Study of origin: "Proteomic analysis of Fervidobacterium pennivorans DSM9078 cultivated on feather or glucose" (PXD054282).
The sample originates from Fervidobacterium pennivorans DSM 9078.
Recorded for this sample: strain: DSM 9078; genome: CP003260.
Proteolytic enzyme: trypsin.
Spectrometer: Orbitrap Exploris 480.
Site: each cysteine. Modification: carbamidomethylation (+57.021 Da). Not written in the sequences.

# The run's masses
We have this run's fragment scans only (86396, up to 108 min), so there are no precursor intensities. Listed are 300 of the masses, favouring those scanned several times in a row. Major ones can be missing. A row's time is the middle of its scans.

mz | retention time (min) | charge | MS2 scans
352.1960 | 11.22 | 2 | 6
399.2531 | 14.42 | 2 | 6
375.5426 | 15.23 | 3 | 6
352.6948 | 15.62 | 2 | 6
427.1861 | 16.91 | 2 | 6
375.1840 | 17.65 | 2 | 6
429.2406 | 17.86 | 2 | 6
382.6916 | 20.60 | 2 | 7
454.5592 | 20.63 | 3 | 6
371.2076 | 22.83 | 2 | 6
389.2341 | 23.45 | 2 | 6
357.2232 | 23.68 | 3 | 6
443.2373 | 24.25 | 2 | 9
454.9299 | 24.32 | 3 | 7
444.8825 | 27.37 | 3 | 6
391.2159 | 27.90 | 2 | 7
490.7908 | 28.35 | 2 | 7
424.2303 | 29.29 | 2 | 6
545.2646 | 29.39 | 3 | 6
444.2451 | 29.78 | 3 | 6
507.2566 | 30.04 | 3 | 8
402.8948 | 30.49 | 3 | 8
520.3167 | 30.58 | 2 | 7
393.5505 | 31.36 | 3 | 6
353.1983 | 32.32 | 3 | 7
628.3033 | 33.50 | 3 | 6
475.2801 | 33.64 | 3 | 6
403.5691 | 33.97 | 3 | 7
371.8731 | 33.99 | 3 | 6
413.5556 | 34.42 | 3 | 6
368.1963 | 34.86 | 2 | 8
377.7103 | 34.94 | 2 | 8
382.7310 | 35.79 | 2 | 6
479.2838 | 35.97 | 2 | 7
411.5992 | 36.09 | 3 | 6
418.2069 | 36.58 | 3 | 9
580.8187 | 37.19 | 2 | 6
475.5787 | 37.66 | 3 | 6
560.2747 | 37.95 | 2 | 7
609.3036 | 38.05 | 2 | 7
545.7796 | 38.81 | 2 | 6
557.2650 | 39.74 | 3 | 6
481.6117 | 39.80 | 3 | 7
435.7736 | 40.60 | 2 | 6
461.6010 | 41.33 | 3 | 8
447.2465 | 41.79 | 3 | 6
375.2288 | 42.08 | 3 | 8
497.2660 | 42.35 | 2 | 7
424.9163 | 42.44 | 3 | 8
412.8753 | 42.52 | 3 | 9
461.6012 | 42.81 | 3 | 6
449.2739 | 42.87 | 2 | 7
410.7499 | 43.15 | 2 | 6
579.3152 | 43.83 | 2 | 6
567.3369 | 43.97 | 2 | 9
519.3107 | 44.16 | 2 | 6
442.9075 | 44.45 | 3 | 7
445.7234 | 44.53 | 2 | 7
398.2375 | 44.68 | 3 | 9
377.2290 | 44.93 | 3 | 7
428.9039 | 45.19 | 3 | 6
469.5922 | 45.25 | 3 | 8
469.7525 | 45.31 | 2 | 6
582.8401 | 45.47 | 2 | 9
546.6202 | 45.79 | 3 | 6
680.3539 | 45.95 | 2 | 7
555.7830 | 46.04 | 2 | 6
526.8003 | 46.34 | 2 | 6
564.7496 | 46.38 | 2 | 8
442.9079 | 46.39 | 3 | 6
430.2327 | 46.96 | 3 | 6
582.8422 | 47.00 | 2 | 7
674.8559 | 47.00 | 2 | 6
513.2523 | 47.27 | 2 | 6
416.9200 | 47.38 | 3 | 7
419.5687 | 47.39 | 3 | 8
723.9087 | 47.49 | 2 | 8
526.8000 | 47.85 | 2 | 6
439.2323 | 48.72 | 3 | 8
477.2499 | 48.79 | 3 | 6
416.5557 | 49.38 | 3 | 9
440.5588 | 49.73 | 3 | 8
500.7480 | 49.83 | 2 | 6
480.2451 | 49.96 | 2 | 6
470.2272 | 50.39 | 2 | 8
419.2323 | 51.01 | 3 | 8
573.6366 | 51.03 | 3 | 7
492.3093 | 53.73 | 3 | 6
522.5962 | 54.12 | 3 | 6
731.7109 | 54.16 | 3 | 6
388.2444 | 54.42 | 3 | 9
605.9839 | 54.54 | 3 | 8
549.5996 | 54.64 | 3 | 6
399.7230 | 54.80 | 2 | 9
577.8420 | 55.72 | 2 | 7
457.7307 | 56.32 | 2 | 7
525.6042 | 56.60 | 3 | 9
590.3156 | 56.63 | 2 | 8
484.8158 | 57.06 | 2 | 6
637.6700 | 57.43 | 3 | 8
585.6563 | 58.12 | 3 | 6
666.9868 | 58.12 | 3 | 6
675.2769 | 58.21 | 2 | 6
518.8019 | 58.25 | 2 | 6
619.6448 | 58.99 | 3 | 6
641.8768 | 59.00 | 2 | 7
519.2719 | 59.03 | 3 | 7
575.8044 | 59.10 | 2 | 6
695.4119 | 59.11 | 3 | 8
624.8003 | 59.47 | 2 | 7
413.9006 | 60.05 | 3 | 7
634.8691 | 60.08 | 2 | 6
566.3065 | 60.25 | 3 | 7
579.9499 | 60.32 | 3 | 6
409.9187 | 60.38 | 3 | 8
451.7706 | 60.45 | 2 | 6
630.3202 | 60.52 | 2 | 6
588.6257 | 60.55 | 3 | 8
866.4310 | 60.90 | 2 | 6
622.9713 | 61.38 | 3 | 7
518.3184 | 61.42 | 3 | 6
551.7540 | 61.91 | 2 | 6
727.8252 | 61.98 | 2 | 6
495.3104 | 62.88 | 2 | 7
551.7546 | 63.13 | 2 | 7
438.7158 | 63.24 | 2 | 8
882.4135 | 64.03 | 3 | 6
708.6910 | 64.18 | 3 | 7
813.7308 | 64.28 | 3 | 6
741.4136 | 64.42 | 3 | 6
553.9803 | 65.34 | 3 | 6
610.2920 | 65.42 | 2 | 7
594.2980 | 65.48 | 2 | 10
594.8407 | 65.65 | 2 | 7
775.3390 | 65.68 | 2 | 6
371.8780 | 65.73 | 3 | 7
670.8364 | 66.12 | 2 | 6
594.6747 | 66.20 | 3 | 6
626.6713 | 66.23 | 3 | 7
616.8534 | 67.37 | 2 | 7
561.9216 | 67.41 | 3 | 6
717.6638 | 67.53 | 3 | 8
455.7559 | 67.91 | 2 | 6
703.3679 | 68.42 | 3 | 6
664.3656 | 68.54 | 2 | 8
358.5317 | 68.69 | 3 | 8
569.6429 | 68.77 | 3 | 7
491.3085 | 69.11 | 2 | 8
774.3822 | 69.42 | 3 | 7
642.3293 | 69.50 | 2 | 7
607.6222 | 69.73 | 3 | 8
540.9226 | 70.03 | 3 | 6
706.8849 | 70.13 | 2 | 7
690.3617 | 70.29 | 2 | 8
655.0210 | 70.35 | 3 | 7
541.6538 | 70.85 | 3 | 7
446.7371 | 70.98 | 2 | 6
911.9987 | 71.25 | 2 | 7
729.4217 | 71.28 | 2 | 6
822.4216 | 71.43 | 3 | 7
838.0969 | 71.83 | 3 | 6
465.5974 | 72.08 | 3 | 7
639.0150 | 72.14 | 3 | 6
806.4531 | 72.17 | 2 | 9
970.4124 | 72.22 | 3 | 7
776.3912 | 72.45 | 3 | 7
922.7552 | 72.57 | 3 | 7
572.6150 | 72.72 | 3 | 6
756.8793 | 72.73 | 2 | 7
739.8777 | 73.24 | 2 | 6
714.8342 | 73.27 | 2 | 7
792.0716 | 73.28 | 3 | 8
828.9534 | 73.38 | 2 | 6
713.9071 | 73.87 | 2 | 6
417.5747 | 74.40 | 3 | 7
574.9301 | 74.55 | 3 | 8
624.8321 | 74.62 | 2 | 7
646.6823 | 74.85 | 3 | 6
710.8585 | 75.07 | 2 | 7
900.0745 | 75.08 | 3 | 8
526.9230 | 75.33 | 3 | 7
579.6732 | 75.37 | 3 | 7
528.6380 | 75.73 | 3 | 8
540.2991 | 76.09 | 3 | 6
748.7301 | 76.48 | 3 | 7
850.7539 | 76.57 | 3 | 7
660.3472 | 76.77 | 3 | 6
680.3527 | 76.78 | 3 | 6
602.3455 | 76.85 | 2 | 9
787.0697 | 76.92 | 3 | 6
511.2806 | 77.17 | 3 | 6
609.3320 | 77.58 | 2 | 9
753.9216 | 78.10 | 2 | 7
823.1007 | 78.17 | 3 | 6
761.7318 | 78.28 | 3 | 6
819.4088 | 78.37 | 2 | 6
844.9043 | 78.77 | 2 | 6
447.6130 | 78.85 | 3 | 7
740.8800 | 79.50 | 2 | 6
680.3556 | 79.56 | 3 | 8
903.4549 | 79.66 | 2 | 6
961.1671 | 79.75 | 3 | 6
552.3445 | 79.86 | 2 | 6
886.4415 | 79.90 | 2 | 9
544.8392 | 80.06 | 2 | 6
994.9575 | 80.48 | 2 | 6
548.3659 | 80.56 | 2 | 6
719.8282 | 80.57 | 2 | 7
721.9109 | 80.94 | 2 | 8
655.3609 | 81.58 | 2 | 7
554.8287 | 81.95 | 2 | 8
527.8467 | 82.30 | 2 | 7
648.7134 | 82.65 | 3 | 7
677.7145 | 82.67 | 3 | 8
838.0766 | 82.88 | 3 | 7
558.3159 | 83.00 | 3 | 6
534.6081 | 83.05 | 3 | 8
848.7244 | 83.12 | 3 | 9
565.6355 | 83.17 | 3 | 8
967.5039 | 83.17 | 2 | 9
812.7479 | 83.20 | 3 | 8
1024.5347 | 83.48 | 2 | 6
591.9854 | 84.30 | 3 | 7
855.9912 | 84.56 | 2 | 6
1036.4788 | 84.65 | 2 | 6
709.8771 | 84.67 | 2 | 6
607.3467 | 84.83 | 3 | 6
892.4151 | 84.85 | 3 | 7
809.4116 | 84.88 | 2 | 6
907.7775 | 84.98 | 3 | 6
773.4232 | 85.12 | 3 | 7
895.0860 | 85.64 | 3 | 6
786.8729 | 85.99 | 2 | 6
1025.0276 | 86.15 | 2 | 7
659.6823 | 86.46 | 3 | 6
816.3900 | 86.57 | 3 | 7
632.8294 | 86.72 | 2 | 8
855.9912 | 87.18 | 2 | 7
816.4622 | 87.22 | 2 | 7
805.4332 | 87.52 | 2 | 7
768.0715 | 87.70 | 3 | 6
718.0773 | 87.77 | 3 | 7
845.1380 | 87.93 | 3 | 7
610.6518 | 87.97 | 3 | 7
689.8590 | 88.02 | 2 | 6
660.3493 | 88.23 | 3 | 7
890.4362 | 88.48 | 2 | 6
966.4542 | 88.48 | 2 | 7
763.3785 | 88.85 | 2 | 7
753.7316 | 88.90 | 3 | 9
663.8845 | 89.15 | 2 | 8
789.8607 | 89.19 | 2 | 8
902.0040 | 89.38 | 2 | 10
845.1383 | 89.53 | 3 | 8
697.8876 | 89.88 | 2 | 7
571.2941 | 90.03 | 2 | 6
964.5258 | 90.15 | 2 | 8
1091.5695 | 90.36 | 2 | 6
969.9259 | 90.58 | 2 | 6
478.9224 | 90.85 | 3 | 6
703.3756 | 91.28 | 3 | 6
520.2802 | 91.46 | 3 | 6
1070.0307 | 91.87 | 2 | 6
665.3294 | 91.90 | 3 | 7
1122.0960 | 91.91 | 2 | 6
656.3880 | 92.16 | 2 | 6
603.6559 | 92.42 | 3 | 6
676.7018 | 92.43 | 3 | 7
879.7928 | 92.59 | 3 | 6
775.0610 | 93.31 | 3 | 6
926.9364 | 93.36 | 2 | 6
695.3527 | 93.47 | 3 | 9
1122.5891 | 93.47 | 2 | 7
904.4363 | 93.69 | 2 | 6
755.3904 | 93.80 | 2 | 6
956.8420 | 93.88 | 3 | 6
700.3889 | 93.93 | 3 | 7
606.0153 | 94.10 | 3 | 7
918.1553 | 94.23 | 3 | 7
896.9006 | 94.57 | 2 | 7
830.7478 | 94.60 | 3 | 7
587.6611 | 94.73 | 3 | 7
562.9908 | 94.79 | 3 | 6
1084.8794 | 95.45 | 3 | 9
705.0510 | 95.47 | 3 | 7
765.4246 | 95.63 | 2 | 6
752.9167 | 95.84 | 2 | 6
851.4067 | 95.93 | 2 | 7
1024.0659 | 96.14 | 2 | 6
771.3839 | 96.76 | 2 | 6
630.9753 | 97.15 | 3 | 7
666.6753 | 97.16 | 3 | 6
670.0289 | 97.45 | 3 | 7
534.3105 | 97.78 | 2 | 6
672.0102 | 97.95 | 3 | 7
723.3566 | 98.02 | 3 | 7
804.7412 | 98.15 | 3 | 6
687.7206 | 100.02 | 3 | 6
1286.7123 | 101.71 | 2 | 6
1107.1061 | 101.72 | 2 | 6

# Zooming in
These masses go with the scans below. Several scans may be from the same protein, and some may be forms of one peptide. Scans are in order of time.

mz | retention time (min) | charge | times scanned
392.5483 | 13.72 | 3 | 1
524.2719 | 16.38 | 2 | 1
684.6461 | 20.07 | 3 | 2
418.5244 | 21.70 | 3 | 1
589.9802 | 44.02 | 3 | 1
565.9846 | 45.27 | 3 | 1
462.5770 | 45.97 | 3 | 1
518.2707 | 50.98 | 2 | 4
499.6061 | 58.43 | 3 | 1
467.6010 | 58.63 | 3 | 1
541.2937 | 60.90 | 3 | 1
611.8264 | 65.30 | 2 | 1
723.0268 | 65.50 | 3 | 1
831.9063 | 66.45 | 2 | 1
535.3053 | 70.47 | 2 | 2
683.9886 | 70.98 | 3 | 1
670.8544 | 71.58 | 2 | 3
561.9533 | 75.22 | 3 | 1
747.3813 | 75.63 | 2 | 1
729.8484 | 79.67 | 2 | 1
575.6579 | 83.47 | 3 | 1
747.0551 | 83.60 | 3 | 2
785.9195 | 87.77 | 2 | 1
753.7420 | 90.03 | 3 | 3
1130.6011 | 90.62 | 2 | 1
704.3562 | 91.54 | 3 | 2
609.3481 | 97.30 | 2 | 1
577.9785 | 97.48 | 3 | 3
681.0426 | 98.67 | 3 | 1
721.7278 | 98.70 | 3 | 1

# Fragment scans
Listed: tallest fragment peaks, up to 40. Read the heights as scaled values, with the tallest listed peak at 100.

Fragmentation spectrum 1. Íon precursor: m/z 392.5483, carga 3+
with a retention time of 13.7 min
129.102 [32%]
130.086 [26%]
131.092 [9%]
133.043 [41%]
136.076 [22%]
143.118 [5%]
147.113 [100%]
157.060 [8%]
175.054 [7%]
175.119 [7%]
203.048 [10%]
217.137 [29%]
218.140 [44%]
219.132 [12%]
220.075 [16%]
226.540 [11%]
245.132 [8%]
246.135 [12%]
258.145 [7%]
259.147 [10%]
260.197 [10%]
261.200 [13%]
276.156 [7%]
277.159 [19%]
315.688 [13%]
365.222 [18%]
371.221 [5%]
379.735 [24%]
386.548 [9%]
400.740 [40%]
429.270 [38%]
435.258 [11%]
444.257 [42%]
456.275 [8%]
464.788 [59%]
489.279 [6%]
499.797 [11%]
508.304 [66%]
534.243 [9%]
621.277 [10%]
Best hit: CSAVLRGERK
Conf.: confident
Protein: Isoleucine--tRNA ligase (ileS, Q9XDB4)
Identified fragments:
129.102 y1-H2O
130.086 y1-NH3
133.043 a1
147.113 y1
220.075 a2
258.145 int SAV
371.221 y6-NH3++
379.735 y6++
386.548 prec-H2O+++
429.270 y7++
456.275 y8-NH3++
464.788 y8++
489.279 y4
508.304 y9++

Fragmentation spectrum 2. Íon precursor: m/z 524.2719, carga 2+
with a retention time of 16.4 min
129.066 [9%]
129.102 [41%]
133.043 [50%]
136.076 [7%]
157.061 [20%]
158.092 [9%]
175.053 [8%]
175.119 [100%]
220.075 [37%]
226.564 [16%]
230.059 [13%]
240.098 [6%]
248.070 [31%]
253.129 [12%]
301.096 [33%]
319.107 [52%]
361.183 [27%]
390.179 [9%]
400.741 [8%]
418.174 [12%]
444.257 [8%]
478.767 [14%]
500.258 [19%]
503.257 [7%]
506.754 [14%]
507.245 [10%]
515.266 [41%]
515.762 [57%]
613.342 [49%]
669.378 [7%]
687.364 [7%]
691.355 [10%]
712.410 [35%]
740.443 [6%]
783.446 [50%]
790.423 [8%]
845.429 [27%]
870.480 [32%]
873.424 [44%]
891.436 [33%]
Against scan 1, the neutral mass is about 128.09 Da lighter. Shifted by that mass, divided by the ion's charge: that scan's y4 to 361.183 (y3 here), y8++ to 400.741 (y7++ here), y9++ to 444.257 (y8++ here).
Best hit: CSAVLRGER
Conf.: confident
Protein: Isoleucine--tRNA ligase (ileS, Q9XDB4)
Identified fragments:
133.043 a1
158.092 y1-NH3
175.119 y1
220.075 a2
230.059 b2-H2O
248.070 b2
301.096 b3-H2O
319.107 b3
361.183 y3
390.179 a4
400.741 y7++
418.174 b4
444.257 y8++
500.258 y4-NH3
515.266 prec-H2O++
515.762 prec-NH3++
613.342 y5-NH3
687.364 b6
712.410 y6-NH3
783.446 y7-NH3
845.429 a8
870.480 y8-NH3
873.424 b8

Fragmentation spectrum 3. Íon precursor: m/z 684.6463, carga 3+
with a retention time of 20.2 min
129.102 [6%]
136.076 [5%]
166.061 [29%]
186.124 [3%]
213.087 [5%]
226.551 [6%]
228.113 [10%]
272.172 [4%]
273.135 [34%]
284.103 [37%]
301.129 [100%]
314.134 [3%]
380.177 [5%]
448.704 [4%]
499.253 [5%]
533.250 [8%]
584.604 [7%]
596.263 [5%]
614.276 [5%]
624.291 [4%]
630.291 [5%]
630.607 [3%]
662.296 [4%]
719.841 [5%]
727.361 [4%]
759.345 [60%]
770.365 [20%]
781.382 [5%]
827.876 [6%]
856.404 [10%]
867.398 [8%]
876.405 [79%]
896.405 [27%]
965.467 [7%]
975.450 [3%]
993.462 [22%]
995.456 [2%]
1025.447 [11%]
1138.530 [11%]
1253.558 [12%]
Best hit: YHPDTGKDLEHPETCPR
Conf.: confident
Protein: Isoleucine--tRNA ligase (ileS, Q9XDB4)
Identified fragments:
136.076 imm Y
186.124 int GK
213.087 int PD
272.172 y2
273.135 a2
301.129 b2
314.134 int PDT
380.177 y6++
448.704 y7++
499.253 int PDTGK
533.250 y4
584.604 y15+++
614.276 int PDTGKD
630.291 y16+++
662.296 y5
719.841 y12++
759.345 y6
770.365 y13++
827.876 y14++
867.398 y15-H2O++
876.405 y15++
896.405 y7
1025.447 y8
1138.530 y9
1253.558 y10

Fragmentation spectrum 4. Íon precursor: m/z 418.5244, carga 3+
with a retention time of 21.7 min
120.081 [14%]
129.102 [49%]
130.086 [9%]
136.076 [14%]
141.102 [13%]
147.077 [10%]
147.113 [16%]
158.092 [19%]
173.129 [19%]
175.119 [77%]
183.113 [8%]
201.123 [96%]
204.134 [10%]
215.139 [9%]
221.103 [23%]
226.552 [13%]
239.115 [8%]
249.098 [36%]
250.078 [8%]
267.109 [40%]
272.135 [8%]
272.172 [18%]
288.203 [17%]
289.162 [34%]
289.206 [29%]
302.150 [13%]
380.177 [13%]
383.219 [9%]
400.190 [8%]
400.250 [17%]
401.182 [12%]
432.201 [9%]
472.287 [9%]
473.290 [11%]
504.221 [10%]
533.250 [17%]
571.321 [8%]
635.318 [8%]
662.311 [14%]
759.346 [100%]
Relative to scan 3, the neutral mass is about 798.37 Da lighter. The peaks in common include scan 3's y2, y4, y6 and y6++.
Best hit: DLEHPETCPR
Conf.: confident
Protein: Isoleucine--tRNA ligase (ileS, Q9XDB4)
Identified fragments:
158.092 y1-NH3
175.119 y1
201.123 a2
239.115 int EH-CO
249.098 int EH-H2O
267.109 int EH
272.172 y2
380.177 y6++
432.201 y3
504.221 y8-H2O++
533.250 y4
759.346 y6

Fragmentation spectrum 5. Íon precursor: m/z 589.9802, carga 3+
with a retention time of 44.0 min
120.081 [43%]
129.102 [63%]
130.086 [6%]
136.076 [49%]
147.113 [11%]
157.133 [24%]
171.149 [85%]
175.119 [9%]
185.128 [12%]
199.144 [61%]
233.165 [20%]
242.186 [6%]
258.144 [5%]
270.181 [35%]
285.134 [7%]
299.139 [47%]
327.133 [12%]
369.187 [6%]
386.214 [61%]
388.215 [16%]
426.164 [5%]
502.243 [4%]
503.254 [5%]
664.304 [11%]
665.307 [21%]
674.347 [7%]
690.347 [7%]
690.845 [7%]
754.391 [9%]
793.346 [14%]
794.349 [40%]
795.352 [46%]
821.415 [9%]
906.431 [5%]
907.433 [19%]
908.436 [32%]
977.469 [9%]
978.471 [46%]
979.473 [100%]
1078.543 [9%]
Best hit: FLKDVSEKFNGDLQK
Conf.: fairly confident
Protein: Alpha-1,4 glucan phosphorylase (Ferpe_1806, H9UEB6)
Identified fragments:
120.081 imm F
129.102 y1-H2O
130.086 y1-NH3
147.113 y1
233.165 a2
258.144 y2-NH3
674.347 y6
690.347 y12++
690.845 b12++
754.391 y13++
821.415 y7
1078.543 y9

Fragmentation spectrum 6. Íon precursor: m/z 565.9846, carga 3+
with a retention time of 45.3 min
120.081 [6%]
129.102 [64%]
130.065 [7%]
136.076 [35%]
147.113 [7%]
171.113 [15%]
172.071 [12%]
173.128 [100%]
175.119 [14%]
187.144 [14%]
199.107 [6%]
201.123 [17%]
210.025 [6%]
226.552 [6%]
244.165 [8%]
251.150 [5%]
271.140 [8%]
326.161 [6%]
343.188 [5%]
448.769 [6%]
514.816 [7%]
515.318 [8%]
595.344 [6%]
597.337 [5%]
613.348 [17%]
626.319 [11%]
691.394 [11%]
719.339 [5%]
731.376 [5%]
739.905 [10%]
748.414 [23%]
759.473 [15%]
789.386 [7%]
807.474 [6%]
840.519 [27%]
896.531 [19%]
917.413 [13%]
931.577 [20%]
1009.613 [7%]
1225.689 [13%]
Best hit: SINGVSELHTEILKR
Conf.: confident
Protein: Alpha-1,4 glucan phosphorylase (Ferpe_1806, H9UEB6)
Identified fragments:
172.071 int NG
173.128 a2
175.119 y1
201.123 b2
251.150 int LH
271.140 int NGV
448.769 y7++
613.348 y10++
691.394 y12++
739.905 y13-NH3++
748.414 y13++
759.473 y6
896.531 y7
1009.613 y8
1225.689 y10

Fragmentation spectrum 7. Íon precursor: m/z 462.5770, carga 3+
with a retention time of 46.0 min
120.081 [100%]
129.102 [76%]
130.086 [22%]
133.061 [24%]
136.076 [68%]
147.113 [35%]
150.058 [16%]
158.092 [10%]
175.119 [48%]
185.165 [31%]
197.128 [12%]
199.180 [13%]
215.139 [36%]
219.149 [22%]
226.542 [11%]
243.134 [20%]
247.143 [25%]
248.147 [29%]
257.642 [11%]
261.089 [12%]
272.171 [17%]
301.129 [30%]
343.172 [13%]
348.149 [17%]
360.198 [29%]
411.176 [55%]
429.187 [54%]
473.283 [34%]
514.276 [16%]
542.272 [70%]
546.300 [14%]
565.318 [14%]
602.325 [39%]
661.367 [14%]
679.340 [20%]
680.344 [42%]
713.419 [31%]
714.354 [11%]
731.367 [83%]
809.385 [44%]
Best hit: HYQIIEEINAR
Conf.: confident
Protein: Alpha-1,4 glucan phosphorylase (Ferpe_1806, H9UEB6)
Identified fragments:
136.076 imm Y
158.092 y1-NH3
175.119 y1
215.139 int IE-CO
243.134 int IE
301.129 b2
343.172 y3-NH3
360.198 y3
411.176 b3-H2O
429.187 b3
473.283 y4
514.276 a4
542.272 b4
602.325 y5
731.367 y6

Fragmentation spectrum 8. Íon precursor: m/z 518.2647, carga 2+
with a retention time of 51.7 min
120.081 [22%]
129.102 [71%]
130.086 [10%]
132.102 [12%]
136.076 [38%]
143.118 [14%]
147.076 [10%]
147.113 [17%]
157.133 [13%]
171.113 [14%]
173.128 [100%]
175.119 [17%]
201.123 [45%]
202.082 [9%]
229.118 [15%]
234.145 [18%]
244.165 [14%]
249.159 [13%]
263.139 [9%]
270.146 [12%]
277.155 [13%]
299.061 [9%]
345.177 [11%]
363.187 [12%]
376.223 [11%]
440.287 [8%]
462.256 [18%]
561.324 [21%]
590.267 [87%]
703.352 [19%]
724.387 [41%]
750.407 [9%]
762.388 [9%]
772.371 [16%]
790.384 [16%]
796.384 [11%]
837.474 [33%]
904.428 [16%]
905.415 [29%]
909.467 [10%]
Best hit: RFGNDLSNL
Conf.: confident
Protein: Alpha-1,4 glucan phosphorylase (Ferpe_1806, H9UEB6)
Identified fragments:
120.081 imm F
132.102 y1
229.118 y2-NH3
590.267 b5
703.352 b6
762.388 a7
772.371 b7-H2O
790.384 b7
904.428 b8

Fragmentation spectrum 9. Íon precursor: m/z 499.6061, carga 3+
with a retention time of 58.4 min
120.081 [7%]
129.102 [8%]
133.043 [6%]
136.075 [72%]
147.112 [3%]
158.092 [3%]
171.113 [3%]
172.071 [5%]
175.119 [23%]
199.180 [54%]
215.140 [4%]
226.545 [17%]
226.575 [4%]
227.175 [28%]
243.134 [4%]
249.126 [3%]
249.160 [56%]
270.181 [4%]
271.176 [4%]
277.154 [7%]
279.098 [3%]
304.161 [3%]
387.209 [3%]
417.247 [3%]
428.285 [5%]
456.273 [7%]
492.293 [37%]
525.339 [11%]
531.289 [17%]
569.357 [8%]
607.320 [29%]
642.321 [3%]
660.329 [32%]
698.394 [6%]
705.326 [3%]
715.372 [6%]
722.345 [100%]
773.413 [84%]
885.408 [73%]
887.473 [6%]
Best hit: RWLLECNPPLAK
Conf.: fairly confident
Protein: Alpha-1,4 glucan phosphorylase (Ferpe_1806, H9UEB6)
Identified fragments:
129.102 y1-H2O
133.043 imm C(cam)
147.112 y1
428.285 y4
456.273 b3
525.339 y5
569.357 b4
698.394 b5
Apparently also in the isolation window: IYDDGFLR [z=2] - y1 175.119, b2 277.154, y4 492.293, y5 607.320, y6 722.345, y7 885.408

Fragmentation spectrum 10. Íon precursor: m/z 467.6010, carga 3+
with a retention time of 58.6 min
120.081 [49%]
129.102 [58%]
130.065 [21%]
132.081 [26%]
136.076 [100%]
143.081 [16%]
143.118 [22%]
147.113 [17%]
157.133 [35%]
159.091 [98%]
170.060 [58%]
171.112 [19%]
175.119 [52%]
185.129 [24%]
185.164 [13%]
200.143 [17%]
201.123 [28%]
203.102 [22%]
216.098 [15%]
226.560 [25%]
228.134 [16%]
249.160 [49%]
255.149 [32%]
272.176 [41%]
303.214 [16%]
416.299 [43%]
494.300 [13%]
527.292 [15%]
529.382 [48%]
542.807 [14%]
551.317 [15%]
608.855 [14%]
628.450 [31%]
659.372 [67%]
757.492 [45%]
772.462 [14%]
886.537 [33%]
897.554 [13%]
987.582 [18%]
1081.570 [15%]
Best hit: WLNTEEVILKR
Conf.: confident
Protein: Alpha-1,4 glucan phosphorylase (Ferpe_1806, H9UEB6)
Identified fragments:
159.091 imm W
175.119 y1
272.176 a2
303.214 y2
416.299 y3
494.300 y8++
529.382 y4
542.807 y9-NH3++
551.317 y9++
628.450 y5
757.492 y6
886.537 y7
987.582 y8

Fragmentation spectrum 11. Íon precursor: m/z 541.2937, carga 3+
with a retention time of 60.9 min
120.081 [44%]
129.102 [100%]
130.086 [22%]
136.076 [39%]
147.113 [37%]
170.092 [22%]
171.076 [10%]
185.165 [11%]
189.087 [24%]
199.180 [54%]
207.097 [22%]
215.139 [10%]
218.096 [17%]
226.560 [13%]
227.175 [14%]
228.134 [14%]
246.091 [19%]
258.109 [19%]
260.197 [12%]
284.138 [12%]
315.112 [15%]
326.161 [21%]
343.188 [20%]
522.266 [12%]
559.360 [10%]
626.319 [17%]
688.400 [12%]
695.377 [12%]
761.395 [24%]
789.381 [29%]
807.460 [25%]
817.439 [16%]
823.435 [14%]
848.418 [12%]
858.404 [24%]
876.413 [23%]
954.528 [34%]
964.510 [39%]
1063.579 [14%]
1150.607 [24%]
Best hit: IINMSVFEEGNIKK
Conf.: confident
Protein: Alpha-1,4 glucan phosphorylase (Ferpe_1806, H9UEB6)
Identified fragments:
120.081 imm F
129.102 y1-H2O
130.086 y1-NH3
147.113 y1
199.180 a2
227.175 b2
559.360 y5
688.400 y6
817.439 y7
964.510 y8
1063.579 y9
1150.607 y10

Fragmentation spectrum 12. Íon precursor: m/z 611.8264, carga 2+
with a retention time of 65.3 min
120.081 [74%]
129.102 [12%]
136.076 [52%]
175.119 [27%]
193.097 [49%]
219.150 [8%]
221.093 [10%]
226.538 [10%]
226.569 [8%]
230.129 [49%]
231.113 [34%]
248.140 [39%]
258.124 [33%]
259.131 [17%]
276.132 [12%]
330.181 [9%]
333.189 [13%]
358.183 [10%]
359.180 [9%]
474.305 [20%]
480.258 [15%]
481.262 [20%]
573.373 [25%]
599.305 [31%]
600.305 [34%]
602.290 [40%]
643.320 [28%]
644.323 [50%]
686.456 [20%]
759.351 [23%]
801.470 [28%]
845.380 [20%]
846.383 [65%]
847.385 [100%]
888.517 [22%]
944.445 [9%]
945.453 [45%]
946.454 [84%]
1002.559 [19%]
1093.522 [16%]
Best hit: GYNSDIVSVLR
Conf.: confident
Protein: Alpha-1,4 glucan phosphorylase (Ferpe_1806, H9UEB6)
Identified fragments:
136.076 imm Y
175.119 y1
193.097 a2
221.093 b2
474.305 y4
573.373 y5
686.456 y6
888.517 y8
1002.559 y9

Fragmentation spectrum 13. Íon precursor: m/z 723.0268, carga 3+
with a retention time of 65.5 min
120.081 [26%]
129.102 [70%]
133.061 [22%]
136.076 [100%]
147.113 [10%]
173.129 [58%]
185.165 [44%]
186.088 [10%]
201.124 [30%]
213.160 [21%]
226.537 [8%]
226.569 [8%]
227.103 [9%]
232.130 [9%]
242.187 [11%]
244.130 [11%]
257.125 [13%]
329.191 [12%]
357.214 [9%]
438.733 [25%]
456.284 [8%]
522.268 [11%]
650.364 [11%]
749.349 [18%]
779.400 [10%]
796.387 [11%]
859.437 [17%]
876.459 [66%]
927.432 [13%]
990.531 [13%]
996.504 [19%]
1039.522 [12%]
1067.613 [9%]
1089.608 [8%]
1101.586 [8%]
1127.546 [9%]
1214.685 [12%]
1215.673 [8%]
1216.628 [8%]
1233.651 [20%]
Best hit: TVLKDFYEMYPEKFNNK at M+1
Conf.: confident
Protein: Alpha-1,4 glucan phosphorylase (Ferpe_1806, H9UEB6)
Identified fragments:
120.081 imm F
129.102 y1-H2O
136.076 imm Y
147.113 y1
173.129 a2
185.165 int VL-CO
201.124 b2
213.160 int VL
227.103 int PE
242.187 int LK
244.130 y2-NH3
357.214 int LKD
438.733 y7++
456.284 int VLKD
522.268 y4
650.364 y5
779.400 y6
859.437 y7-NH3
876.459 y7
996.504 b8
1039.522 y8
1127.546 b9

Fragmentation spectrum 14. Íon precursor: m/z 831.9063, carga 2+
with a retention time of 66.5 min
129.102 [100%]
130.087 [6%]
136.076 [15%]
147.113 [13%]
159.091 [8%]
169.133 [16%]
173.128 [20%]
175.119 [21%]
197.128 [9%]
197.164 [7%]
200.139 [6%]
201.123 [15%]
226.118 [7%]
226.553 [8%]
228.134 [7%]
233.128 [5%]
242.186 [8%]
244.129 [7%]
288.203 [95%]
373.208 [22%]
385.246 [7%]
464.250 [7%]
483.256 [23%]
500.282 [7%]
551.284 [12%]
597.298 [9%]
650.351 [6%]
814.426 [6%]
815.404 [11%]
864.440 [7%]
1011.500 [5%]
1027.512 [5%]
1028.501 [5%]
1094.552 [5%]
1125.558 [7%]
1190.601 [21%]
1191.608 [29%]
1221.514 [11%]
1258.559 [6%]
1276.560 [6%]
Best hit: TVLKDFYEMYPEK
Conf.: fairly confident
Protein: Alpha-1,4 glucan phosphorylase (Ferpe_1806, H9UEB6)
Identified fragments:
129.102 y1-H2O
130.087 y1-NH3
136.076 imm Y
147.113 y1
173.128 a2
201.123 b2
373.208 y3
1221.514 y9

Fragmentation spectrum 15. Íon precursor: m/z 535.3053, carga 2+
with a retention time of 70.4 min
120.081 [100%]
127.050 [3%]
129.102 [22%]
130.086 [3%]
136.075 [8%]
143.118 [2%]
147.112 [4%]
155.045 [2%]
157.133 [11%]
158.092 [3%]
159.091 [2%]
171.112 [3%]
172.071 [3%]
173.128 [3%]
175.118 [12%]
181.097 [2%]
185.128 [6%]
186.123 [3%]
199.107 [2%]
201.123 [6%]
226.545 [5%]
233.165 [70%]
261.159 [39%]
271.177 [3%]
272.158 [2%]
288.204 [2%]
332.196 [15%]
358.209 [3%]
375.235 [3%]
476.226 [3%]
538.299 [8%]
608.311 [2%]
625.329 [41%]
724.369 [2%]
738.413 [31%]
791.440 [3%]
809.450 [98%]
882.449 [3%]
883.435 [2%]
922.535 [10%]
Best hit: FLAISYSIR
Conf.: tentative
Alternatives: FLALSYSIR - tentative
I/L variants: identical fragment masses.
Protein: Alpha-1,4 glucan phosphorylase (Ferpe_1806, H9UEB6)
Identified fragments, taking the likeliest candidate:
120.081 imm F
136.075 imm Y
157.133 int LA-CO
158.092 y1-NH3
173.128 int IS-CO
175.118 y1
185.128 int LA
201.123 int IS
233.165 a2
261.159 b2
271.177 y2-NH3
272.158 int AIS
288.204 y2
332.196 b3
358.209 y3-NH3
375.235 y3
538.299 y4
625.329 y5
738.413 y6
791.440 y7-H2O
809.450 y7
922.535 y8

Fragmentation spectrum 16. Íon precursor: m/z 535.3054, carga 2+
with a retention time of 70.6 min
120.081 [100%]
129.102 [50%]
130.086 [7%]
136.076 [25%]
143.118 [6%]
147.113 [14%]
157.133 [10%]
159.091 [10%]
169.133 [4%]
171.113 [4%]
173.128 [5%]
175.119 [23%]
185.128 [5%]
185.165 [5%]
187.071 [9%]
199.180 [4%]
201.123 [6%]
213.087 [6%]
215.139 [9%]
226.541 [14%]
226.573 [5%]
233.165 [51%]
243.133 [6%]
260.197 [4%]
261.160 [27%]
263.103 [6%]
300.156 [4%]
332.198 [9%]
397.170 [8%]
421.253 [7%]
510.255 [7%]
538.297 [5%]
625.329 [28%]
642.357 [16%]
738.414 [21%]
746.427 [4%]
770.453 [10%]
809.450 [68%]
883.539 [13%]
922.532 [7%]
Best hit: FLAISYSIR
Conf.: tentative
Alternatives: FLALSYSIR - tentative
I/L variants: identical fragment masses.
Protein: Alpha-1,4 glucan phosphorylase (Ferpe_1806, H9UEB6)
Identified fragments, taking the likeliest candidate:
120.081 imm F
136.076 imm Y
157.133 int LA-CO
173.128 int IS-CO
175.119 y1
185.128 int LA
201.123 int IS
233.165 a2
261.160 b2
332.198 b3
538.297 y4
625.329 y5
738.414 y6
809.450 y7
922.532 y8

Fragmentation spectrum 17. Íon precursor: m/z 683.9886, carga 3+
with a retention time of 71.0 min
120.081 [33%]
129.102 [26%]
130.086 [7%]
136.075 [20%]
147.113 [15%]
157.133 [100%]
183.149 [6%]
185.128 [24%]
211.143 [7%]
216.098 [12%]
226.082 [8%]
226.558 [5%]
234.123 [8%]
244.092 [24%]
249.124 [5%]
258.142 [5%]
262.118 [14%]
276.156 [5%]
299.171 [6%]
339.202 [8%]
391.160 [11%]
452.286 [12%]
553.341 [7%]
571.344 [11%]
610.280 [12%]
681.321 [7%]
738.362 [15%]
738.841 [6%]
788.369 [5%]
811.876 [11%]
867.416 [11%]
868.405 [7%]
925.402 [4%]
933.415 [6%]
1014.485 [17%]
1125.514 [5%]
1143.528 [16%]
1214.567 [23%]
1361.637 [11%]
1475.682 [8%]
Best hit: AINEFNFAEFEKGNYEK
Conf.: confident
Protein: Alpha-1,4 glucan phosphorylase (Ferpe_1806, H9UEB6)
Identified fragments:
120.081 imm F
129.102 y1-H2O
130.086 y1-NH3
136.075 imm Y
147.113 y1
157.133 a2
185.128 b2
216.098 int NE-CO
226.082 int NE-H2O
234.123 int FN-CO
244.092 int NE
258.142 y2-H2O
262.118 int FN
276.156 y2
299.171 b3
391.160 int NEF
610.280 y5
681.321 y11++
811.876 y13++
867.416 y7
933.415 y15++
1014.485 y8
1125.514 y9-H2O
1143.528 y9
1214.567 y10
1361.637 y11
1475.682 y12

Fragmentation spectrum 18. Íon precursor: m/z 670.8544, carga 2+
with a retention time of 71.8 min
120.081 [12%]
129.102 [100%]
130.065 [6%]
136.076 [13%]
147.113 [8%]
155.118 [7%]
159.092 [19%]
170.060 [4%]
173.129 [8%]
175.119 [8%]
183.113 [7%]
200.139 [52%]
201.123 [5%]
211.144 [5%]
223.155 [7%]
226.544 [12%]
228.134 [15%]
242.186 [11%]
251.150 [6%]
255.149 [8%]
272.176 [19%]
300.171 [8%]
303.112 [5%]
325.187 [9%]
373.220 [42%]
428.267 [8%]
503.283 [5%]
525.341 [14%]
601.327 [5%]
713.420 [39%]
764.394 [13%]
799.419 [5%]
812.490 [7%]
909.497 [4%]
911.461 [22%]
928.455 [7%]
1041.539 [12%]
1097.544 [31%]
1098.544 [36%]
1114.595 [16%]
Compared with scan 9, the neutral mass is about 156.10 Da lighter. Shared peaks include scan 9's y1 and y5. Shifted by that mass: scan 9's b3 to 300.171 (b2 here).
Best hit: WLLECNPPLAK
Conf.: confident
Protein: Alpha-1,4 glucan phosphorylase (Ferpe_1806, H9UEB6)
Identified fragments:
129.102 y1-H2O
147.113 y1
159.092 imm W
200.139 y2-H2O
201.123 y2-NH3
272.176 a2
300.171 b2
525.341 y5
799.419 y7
928.455 y8
1041.539 y9

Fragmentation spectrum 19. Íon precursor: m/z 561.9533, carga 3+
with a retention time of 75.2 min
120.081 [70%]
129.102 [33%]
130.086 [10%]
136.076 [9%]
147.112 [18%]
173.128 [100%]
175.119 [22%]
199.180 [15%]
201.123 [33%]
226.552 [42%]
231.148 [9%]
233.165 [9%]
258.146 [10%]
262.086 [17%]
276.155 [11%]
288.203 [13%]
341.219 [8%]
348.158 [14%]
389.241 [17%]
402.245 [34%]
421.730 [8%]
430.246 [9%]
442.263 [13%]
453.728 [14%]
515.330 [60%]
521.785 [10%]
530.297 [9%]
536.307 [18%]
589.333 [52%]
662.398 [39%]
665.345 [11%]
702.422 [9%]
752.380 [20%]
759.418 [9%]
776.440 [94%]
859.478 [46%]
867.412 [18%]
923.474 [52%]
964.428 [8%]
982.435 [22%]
Best hit: KLEAFLDDSEFLEK
Conf.: confident
Protein: Alpha-1,4 glucan phosphorylase (Ferpe_1806, H9UEB6)
Identified fragments:
120.081 imm F
129.102 y1-H2O
130.086 y1-NH3
147.112 y1
258.146 y2-H2O
276.155 y2
389.241 y3
442.263 b4
536.307 y4
589.333 b5
665.345 y5
702.422 b6
752.380 y6
867.412 y7
964.428 y8-H2O
982.435 y8
Apparently also in the isolation window: SLM[+15.9949]NFLNLR [z=2] - y1 175.119, b2 201.123, y2 288.203, b3 348.158, y3 402.245, y4 515.330, y5 662.398, y6 776.440, y7 923.474

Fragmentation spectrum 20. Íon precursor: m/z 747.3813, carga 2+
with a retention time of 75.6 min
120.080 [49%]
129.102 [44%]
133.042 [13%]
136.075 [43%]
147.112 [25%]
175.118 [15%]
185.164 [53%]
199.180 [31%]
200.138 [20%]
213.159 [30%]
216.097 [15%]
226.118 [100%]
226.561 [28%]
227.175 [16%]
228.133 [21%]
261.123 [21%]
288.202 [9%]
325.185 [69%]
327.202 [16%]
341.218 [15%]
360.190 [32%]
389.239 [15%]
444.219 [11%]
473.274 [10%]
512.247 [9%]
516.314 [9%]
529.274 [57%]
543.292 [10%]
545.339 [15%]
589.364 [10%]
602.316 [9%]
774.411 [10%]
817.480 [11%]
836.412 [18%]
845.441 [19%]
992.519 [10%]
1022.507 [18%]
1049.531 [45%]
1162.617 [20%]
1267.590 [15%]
Compared with scan 11, the neutral mass is about 128.11 Da lighter. Shared peaks include scan 11's b2 and y1. Moved by the same mass: that scan's y8 to 836.412 (y7 here), y10 to 1022.507 (y9 here).
Best hit: IINMSVFEEGNIK
Conf.: tentative
Protein: Alpha-1,4 glucan phosphorylase (Ferpe_1806, H9UEB6), if the peptide is right
Identified fragments:
120.080 imm F
129.102 y1-H2O
147.112 y1
199.180 a2
227.175 b2
341.218 b3
836.412 y7
1022.507 y9
1267.590 y11

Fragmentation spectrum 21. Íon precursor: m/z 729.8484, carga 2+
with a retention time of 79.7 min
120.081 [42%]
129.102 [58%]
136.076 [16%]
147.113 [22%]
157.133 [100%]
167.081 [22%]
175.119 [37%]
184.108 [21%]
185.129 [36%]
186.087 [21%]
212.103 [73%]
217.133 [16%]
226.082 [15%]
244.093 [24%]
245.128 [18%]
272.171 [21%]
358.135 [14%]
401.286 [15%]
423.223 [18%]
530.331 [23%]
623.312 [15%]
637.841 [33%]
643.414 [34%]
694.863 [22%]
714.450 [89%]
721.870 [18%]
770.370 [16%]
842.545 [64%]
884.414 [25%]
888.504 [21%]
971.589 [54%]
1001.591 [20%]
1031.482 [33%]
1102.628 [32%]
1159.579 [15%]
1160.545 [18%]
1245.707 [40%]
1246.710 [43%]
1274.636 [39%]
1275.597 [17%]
Relative to scan 17, this peptide measures about 591.26 Da lighter. Shared peaks include that scan's b2 and y1. Shifted by that mass: that scan's y8 to 423.223 (y3 here), y11 to 770.370 (y6 here), y12 to 884.414 (y7 here).
Best hit: AINEFNFAEFEK
Conf.: confident
Protein: Alpha-1,4 glucan phosphorylase (Ferpe_1806, H9UEB6)
Identified fragments:
120.081 imm F
129.102 y1-H2O
147.113 y1
157.133 a2
185.129 b2
423.223 y3
770.370 y6
884.414 y7
1031.482 y8

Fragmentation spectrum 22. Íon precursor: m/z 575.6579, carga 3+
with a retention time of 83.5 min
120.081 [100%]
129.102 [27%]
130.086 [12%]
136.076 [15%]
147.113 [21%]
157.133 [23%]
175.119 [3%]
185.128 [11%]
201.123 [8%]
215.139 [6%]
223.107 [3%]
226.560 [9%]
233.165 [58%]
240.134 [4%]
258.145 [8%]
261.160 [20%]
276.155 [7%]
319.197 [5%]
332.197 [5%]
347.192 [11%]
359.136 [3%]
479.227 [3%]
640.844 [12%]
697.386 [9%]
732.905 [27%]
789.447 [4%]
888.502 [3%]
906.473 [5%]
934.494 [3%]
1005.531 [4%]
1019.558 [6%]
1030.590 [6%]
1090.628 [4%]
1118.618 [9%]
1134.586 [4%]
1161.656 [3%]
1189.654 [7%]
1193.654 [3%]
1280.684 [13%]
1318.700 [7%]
Best hit: FLAISYSIRDLVAEK
Conf.: tentative
Alternatives: FLALSYSIRDLVAEK - tentative
I/L variants: identical fragment masses.
Protein: Alpha-1,4 glucan phosphorylase (Ferpe_1806, H9UEB6)
Identified fragments, taking the likeliest candidate:
120.081 imm F
129.102 y1-H2O
130.086 y1-NH3
136.076 imm Y
147.113 y1
157.133 int LA-CO
185.128 int LA
201.123 int IS
233.165 a2
258.145 y2-H2O
261.160 b2
276.155 y2
332.197 b3
347.192 y3
640.844 y11++
697.386 y12++
732.905 y13++
789.447 y14++
1030.590 y9
1193.654 y10
1280.684 y11

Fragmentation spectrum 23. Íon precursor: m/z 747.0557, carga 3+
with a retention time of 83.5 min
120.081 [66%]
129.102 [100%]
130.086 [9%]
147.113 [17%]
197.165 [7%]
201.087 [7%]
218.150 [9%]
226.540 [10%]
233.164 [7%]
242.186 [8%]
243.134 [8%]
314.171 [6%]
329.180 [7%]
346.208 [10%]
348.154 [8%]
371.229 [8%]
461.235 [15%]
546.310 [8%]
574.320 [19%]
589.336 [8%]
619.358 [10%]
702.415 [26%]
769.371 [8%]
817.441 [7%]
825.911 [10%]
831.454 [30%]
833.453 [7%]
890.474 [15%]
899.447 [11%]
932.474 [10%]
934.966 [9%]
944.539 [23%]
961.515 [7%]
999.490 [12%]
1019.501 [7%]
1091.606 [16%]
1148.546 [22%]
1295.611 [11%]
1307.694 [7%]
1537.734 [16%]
Relative to scan 19, the neutral mass is about 555.31 Da heavier. Shared peaks include scan 19's b5, b6 and y1. Shifted by that mass: scan 19's y2 to 831.454 (y7 here), y3 to 944.539 (y8 here), y4 to 1091.606 (y9 here), y6 to 1307.694 (y11 here).
Best hit: KLEAFLDDSEFLEKLDQAK
Conf.: confident
Protein: Alpha-1,4 glucan phosphorylase (Ferpe_1806, H9UEB6)
Identified fragments:
120.081 imm F
129.102 y1-H2O
130.086 y1-NH3
147.113 y1
201.087 int EA
218.150 y2
242.186 b2
243.134 int LE
314.171 int LEA
329.180 y3-NH3
346.208 y3
348.154 int EAF
371.229 b3
461.235 y4
546.310 y9++
574.320 y5
589.336 b5
702.415 b6
769.371 b13++
817.441 b7
825.911 y14++
831.454 y7
899.447 y15++
932.474 b8
934.966 y16++
944.539 y8
999.490 y17++
1019.501 b9
1091.606 y9
1148.546 b10
1295.611 b11
1307.694 y11
1537.734 b13

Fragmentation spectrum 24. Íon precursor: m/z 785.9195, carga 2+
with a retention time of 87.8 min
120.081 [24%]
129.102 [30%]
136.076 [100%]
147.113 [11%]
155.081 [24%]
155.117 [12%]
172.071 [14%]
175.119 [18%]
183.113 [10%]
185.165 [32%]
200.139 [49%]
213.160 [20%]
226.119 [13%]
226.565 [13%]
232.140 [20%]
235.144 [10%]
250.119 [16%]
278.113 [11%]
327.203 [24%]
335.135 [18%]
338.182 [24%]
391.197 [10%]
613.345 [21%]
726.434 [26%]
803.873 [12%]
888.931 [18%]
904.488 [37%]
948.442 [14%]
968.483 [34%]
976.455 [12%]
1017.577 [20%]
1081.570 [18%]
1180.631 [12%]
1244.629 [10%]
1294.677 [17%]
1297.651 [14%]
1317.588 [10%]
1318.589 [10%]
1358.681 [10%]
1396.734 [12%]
Best hit: IVNYLSM[+15.9949]EFLIGR
Conf.: confident
Protein: Alpha-1,4 glucan phosphorylase (Ferpe_1806, H9UEB6)
Identified fragments:
120.081 imm F
136.076 imm Y
175.119 y1
185.165 a2
213.160 b2
232.140 y2
250.119 int NY-CO
278.113 int NY
327.203 b3
391.197 int NYL
904.488 y8-CH4SO
948.442 b8-H2O
968.483 y8
1017.577 y9-CH4SO
1081.570 y9
1180.631 y10-CH4SO
1244.629 y10
1294.677 y11-CH4SO
1358.681 y11
1396.734 b12

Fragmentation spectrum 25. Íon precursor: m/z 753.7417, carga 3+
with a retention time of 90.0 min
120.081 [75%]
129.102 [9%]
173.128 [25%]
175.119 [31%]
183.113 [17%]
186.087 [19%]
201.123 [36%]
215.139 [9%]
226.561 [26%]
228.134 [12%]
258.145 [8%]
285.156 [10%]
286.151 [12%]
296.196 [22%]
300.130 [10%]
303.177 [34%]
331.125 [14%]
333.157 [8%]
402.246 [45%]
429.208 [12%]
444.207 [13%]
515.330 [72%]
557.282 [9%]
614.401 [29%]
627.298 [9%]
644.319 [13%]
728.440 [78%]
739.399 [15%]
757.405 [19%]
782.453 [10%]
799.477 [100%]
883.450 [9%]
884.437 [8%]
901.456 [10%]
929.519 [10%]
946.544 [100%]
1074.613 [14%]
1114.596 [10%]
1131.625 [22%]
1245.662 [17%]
Best hit: VTLSENISGLNGQFANVLVQR
Conf.: confident
Protein: Isoleucine--tRNA ligase (ileS, Q9XDB4)
Identified fragments:
120.081 imm F
173.128 a2
175.119 y1
183.113 b2-H2O
186.087 int GQ
201.123 b2
215.139 int TL
228.134 int NI
258.145 int ISG
285.156 int GLN
286.151 y2-NH3
296.196 b3-H2O
300.130 int NGQ
303.177 y2
331.125 int SEN
333.157 int GQF
402.246 y3
444.207 int LSEN
515.330 y4
614.401 y5
627.298 b6-NH3
644.319 b6
728.440 y6
739.399 b7-H2O
757.405 b7
782.453 y7-NH3
799.477 y7
883.450 b9-H2O
884.437 b9-NH3
901.456 b9
929.519 y8-NH3
946.544 y8
1074.613 y9
1114.596 y10-NH3
1131.625 y10
1245.662 y11

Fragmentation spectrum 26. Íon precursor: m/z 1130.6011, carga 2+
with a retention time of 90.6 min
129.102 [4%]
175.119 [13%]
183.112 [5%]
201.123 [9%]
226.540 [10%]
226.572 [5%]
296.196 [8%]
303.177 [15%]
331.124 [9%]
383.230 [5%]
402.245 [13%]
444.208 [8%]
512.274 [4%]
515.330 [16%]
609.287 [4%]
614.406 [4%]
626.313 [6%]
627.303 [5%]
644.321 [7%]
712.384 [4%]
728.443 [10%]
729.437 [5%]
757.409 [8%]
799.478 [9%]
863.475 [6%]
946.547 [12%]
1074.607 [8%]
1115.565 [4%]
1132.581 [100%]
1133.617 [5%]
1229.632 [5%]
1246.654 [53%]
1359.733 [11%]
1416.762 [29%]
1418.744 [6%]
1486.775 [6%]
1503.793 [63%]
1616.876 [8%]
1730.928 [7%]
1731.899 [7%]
Against scan 25, the neutral mass is about 0.98 Da heavier. The peaks in common include that scan's y1, y2, y3, y4, y6, y7, y8 and y9. Shifted by that mass: scan 25's y11 to 1246.654.
Best hit: VTLSENISGLN[+0.9840]GQFANVLVQR
Conf.: leaning
Alternatives: VTLSENISGLNGQ[+0.9840]FANVLVQR - doubtful
Too few site-determining ions to place the modification firmly.
Protein: Isoleucine--tRNA ligase (ileS, Q9XDB4)
Identified fragments, taking the likeliest candidate:
175.119 y1
183.112 b2-H2O
201.123 b2
296.196 b3-H2O
303.177 y2
331.124 int SEN
383.230 b4-H2O
402.245 y3
444.208 int LSEN
512.274 b5-H2O
515.330 y4
626.313 b6-H2O
627.303 b6-NH3
644.321 b6
728.443 y6
757.409 b7
799.478 y7
946.547 y8
1074.607 y9
1229.632 y11-NH3
1246.654 y11
1359.733 y12
1416.762 y13
1486.775 y14-NH3
1503.793 y14
1616.876 y15
1730.928 y16

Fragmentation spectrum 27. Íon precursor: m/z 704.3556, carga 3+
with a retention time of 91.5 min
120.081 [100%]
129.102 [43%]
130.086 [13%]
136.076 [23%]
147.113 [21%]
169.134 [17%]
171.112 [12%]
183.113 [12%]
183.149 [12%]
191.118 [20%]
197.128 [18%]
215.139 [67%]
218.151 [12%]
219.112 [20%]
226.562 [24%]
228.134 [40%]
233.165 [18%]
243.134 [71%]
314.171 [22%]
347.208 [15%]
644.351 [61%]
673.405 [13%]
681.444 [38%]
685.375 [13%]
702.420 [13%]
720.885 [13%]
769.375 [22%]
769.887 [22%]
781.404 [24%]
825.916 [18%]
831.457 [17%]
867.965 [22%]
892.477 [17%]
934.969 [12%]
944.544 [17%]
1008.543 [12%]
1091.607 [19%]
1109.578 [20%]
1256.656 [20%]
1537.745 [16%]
Against scan 23, the neutral mass is about 128.10 Da lighter. Shared peaks include that scan's y1, y2, y7, y8, y9 and y16++. Shifted by that mass: scan 23's b3 to 243.134 (b2 here).
Best hit: LEAFLDDSEFLEKLDQAK
Conf.: confident
Protein: Alpha-1,4 glucan phosphorylase (Ferpe_1806, H9UEB6)
Identified fragments:
120.081 imm F
129.102 y1-H2O
130.086 y1-NH3
147.113 y1
191.118 int AF-CO
215.139 a2
218.151 y2
219.112 int AF
243.134 b2
314.171 b3
702.420 y6
769.375 b13++
825.916 b14++
831.457 y7
934.969 y16++
944.544 y8
1091.607 y9
1537.745 b13

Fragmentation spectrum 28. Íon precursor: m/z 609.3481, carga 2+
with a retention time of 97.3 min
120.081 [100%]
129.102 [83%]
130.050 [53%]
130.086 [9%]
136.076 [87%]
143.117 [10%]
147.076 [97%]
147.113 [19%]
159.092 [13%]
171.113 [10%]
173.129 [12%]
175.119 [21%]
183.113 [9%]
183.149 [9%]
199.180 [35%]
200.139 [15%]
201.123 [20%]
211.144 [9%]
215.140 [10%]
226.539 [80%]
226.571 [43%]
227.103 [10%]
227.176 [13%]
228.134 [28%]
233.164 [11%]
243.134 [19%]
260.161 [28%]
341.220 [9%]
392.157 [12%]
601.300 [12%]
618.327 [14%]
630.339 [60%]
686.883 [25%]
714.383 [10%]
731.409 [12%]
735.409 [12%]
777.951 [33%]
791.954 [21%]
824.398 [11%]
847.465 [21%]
Best hit: LLYNNILNLQ
Conf.: confident
Protein: Alpha-1,4 glucan phosphorylase (Ferpe_1806, H9UEB6)
Identified fragments:
130.050 y1-NH3
136.076 imm Y
147.076 y1
199.180 a2
227.176 b2
243.134 y2-NH3
260.161 y2
341.220 int NIL
392.157 int YNN
601.300 b5-NH3
618.327 b5
714.383 b6-NH3
731.409 b6

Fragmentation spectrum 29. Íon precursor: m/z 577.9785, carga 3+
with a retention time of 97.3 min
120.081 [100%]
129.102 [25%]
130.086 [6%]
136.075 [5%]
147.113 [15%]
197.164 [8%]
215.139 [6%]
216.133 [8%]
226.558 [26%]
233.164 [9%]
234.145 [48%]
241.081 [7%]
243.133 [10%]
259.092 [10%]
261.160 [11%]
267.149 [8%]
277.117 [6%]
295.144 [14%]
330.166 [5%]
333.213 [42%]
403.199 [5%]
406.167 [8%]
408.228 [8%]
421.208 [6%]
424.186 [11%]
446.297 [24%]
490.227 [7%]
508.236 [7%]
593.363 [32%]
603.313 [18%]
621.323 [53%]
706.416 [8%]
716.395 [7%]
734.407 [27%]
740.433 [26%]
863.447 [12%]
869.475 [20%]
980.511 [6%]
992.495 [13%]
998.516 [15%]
Best hit: KYESLLEEFFIVSK
Conf.: confident
Protein: Isoleucine--tRNA ligase (ileS, Q9XDB4)
Identified fragments:
120.081 imm F
129.102 y1-H2O
130.086 y1-NH3
136.075 imm Y
147.113 y1
215.139 y4-NH3++
216.133 y2-H2O
233.164 int FI-CO
234.145 y2
241.081 int EE-H2O
243.133 int LE
259.092 int EE
261.160 int FI
267.149 int FF-CO
277.117 int EF
295.144 int FF
330.166 int ESL
333.213 y3
403.199 b3-H2O
408.228 int FFI
421.208 b3
424.186 int EFF
446.297 y4
490.227 b4-H2O
508.236 b4
593.363 y5
603.313 b5-H2O
621.323 b5
706.416 a6
716.395 b6-H2O
734.407 b6
740.433 y6
863.447 b7
869.475 y7
980.511 y8-H2O
992.495 b8
998.516 y8

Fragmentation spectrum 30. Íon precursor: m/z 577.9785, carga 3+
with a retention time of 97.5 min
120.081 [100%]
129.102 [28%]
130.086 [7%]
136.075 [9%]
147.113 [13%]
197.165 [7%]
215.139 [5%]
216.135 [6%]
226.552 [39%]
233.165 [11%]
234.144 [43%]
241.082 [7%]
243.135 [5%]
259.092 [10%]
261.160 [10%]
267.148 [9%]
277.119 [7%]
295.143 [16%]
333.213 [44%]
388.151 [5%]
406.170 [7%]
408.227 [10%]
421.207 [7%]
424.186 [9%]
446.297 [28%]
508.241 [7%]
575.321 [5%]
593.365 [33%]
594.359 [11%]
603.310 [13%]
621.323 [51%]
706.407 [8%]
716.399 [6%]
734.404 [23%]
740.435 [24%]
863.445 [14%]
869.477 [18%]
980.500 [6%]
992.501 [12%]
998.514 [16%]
Same precursor as scan 29 and at about the same time. Shared peaks include that scan's y1, y2, y3, y4, y5, y6, y7 and y8.
Best hit: KYESLLEEFFIVSK
Conf.: confident
Protein: Isoleucine--tRNA ligase (ileS, Q9XDB4)
Identified fragments:
120.081 imm F
129.102 y1-H2O
130.086 y1-NH3
136.075 imm Y
147.113 y1
215.139 y4-NH3++
216.135 y2-H2O
233.165 int FI-CO
234.144 y2
241.082 int EE-H2O
243.135 int LE
259.092 int EE
261.160 int FI
267.148 int FF-CO
277.119 int EF
295.143 int FF
333.213 y3
408.227 int FFI
421.207 b3
424.186 int EFF
446.297 y4
508.241 b4
593.365 y5
603.310 b5-H2O
621.323 b5
716.399 b6-H2O
734.404 b6
740.435 y6
863.445 b7
869.477 y7
980.500 y8-H2O
992.501 b8
998.514 y8

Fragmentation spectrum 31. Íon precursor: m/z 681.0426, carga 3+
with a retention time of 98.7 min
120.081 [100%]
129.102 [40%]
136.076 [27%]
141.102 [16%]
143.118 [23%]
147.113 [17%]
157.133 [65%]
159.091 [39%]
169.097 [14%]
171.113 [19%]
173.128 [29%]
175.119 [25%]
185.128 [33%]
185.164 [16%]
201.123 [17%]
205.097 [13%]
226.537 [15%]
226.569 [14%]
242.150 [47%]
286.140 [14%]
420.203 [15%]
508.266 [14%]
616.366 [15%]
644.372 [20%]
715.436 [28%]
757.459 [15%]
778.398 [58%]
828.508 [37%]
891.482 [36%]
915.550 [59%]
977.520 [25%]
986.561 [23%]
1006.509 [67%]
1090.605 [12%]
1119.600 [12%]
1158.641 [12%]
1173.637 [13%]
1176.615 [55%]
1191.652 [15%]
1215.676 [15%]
Best hit: LKQEYFFVSAAIQDIIR
Conf.: fairly confident
Protein: Alpha-1,4 glucan phosphorylase (Ferpe_1806, H9UEB6)
Identified fragments:
120.081 imm F
136.076 imm Y
175.119 y1
644.372 y5
757.459 y6
986.561 y9
1215.676 y11-NH3

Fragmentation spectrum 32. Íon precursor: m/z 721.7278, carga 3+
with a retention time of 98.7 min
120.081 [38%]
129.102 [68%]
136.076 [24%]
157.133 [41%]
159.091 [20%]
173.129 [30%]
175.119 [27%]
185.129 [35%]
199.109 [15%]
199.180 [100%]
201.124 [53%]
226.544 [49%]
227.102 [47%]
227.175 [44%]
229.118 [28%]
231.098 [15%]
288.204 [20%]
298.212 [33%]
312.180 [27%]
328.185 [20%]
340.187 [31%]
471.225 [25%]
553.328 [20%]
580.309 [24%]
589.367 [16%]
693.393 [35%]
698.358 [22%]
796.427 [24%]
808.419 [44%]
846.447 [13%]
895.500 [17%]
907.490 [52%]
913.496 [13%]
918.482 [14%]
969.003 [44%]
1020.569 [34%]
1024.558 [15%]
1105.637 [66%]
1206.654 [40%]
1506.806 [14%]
Best hit: LITESIGDKWIVDLYELR
Conf.: confident
Protein: Alpha-1,4 glucan phosphorylase (Ferpe_1806, H9UEB6)
Identified fragments:
136.076 imm Y
159.091 imm W
173.129 int SI-CO
175.119 y1
199.180 a2
201.124 int SI
227.175 b2
229.118 int DL
231.098 int TE
288.204 y2
328.185 int IVD
580.309 y4
693.393 y5
808.419 y6
907.490 y7
918.482 y15++
969.003 y16++
1020.569 y8
1206.654 y9
1506.806 y12

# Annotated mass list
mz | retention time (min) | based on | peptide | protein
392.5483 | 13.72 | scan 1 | CSAVLRGERK | ileS
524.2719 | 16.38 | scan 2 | CSAVLRGER | ileS
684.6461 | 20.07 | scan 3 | YHPDTGKDLEHPETCPR | ileS
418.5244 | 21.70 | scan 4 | DLEHPETCPR | ileS
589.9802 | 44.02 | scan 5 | FLKDVSEKFNGDLQK | Alpha-1,4 glucan phosphorylase (H9UEB6)
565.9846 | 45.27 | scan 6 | SINGVSELHTEILKR | Alpha-1,4 glucan phosphorylase (H9UEB6)
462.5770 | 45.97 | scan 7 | HYQIIEEINAR | Alpha-1,4 glucan phosphorylase (H9UEB6)
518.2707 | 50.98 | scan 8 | RFGNDLSNL | Alpha-1,4 glucan phosphorylase (H9UEB6)
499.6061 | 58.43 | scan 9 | RWLLECNPPLAK | Alpha-1,4 glucan phosphorylase (H9UEB6)
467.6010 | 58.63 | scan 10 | WLNTEEVILKR | Alpha-1,4 glucan phosphorylase (H9UEB6)
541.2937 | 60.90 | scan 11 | IINMSVFEEGNIKK | Alpha-1,4 glucan phosphorylase (H9UEB6)
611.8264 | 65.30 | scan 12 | GYNSDIVSVLR | Alpha-1,4 glucan phosphorylase (H9UEB6)
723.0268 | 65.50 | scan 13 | TVLKDFYEMYPEKFNNK at M+1 | Alpha-1,4 glucan phosphorylase (H9UEB6)
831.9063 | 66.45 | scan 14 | TVLKDFYEMYPEK | Alpha-1,4 glucan phosphorylase (H9UEB6)
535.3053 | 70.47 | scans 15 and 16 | FLAISYSIR (I or L uncertain) | Alpha-1,4 glucan phosphorylase (H9UEB6)
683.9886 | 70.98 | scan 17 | AINEFNFAEFEKGNYEK | Alpha-1,4 glucan phosphorylase (H9UEB6)
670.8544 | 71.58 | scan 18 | WLLECNPPLAK | Alpha-1,4 glucan phosphorylase (H9UEB6)
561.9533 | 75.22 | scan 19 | KLEAFLDDSEFLEK | Alpha-1,4 glucan phosphorylase (H9UEB6)
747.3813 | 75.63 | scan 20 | IINMSVFEEGNIK (uncertain) | Alpha-1,4 glucan phosphorylase (H9UEB6), if the peptide is right
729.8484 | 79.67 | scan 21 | AINEFNFAEFEK | Alpha-1,4 glucan phosphorylase (H9UEB6)
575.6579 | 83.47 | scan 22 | FLAISYSIRDLVAEK (I or L uncertain) | Alpha-1,4 glucan phosphorylase (H9UEB6)
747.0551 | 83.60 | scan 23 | KLEAFLDDSEFLEKLDQAK | Alpha-1,4 glucan phosphorylase (H9UEB6)
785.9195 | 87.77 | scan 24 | IVNYLSM[+15.9949]EFLIGR | Alpha-1,4 glucan phosphorylase (H9UEB6)
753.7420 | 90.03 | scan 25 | VTLSENISGLNGQFANVLVQR | ileS
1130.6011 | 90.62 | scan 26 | VTLSENISGLN[+0.9840]GQFANVLVQR (site uncertain) | ileS
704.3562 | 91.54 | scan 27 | LEAFLDDSEFLEKLDQAK | Alpha-1,4 glucan phosphorylase (H9UEB6)
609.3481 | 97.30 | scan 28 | LLYNNILNLQ | Alpha-1,4 glucan phosphorylase (H9UEB6)
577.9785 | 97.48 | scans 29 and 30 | KYESLLEEFFIVSK | ileS
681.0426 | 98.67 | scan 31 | LKQEYFFVSAAIQDIIR | Alpha-1,4 glucan phosphorylase (H9UEB6)
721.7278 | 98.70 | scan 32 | LITESIGDKWIVDLYELR | Alpha-1,4 glucan phosphorylase (H9UEB6)

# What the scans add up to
- Scans 1, 2, 3, 4, 25, 26, 29 and 30: 6 peptides of Isoleucine--tRNA ligase (ileS, Q9XDB4). These scans cover residues 840-874 and 886-912 of its 912 residues.
- Scans 5, 6, 7, 8, 9, 10, 11, 12, 13, 14, 15, 16, 17, 18, 19, 21, 22, 23, 24, 27, 28, 31 and 32: 22 peptides of Alpha-1,4 glucan phosphorylase (Ferpe_1806, H9UEB6). These scans cover residues 42-67, 72-94, 228-238, 244-260, 289-305, 310-318, 388-427, 440-471 and 479-527 of its 825 residues. Scan 20 may belong here too.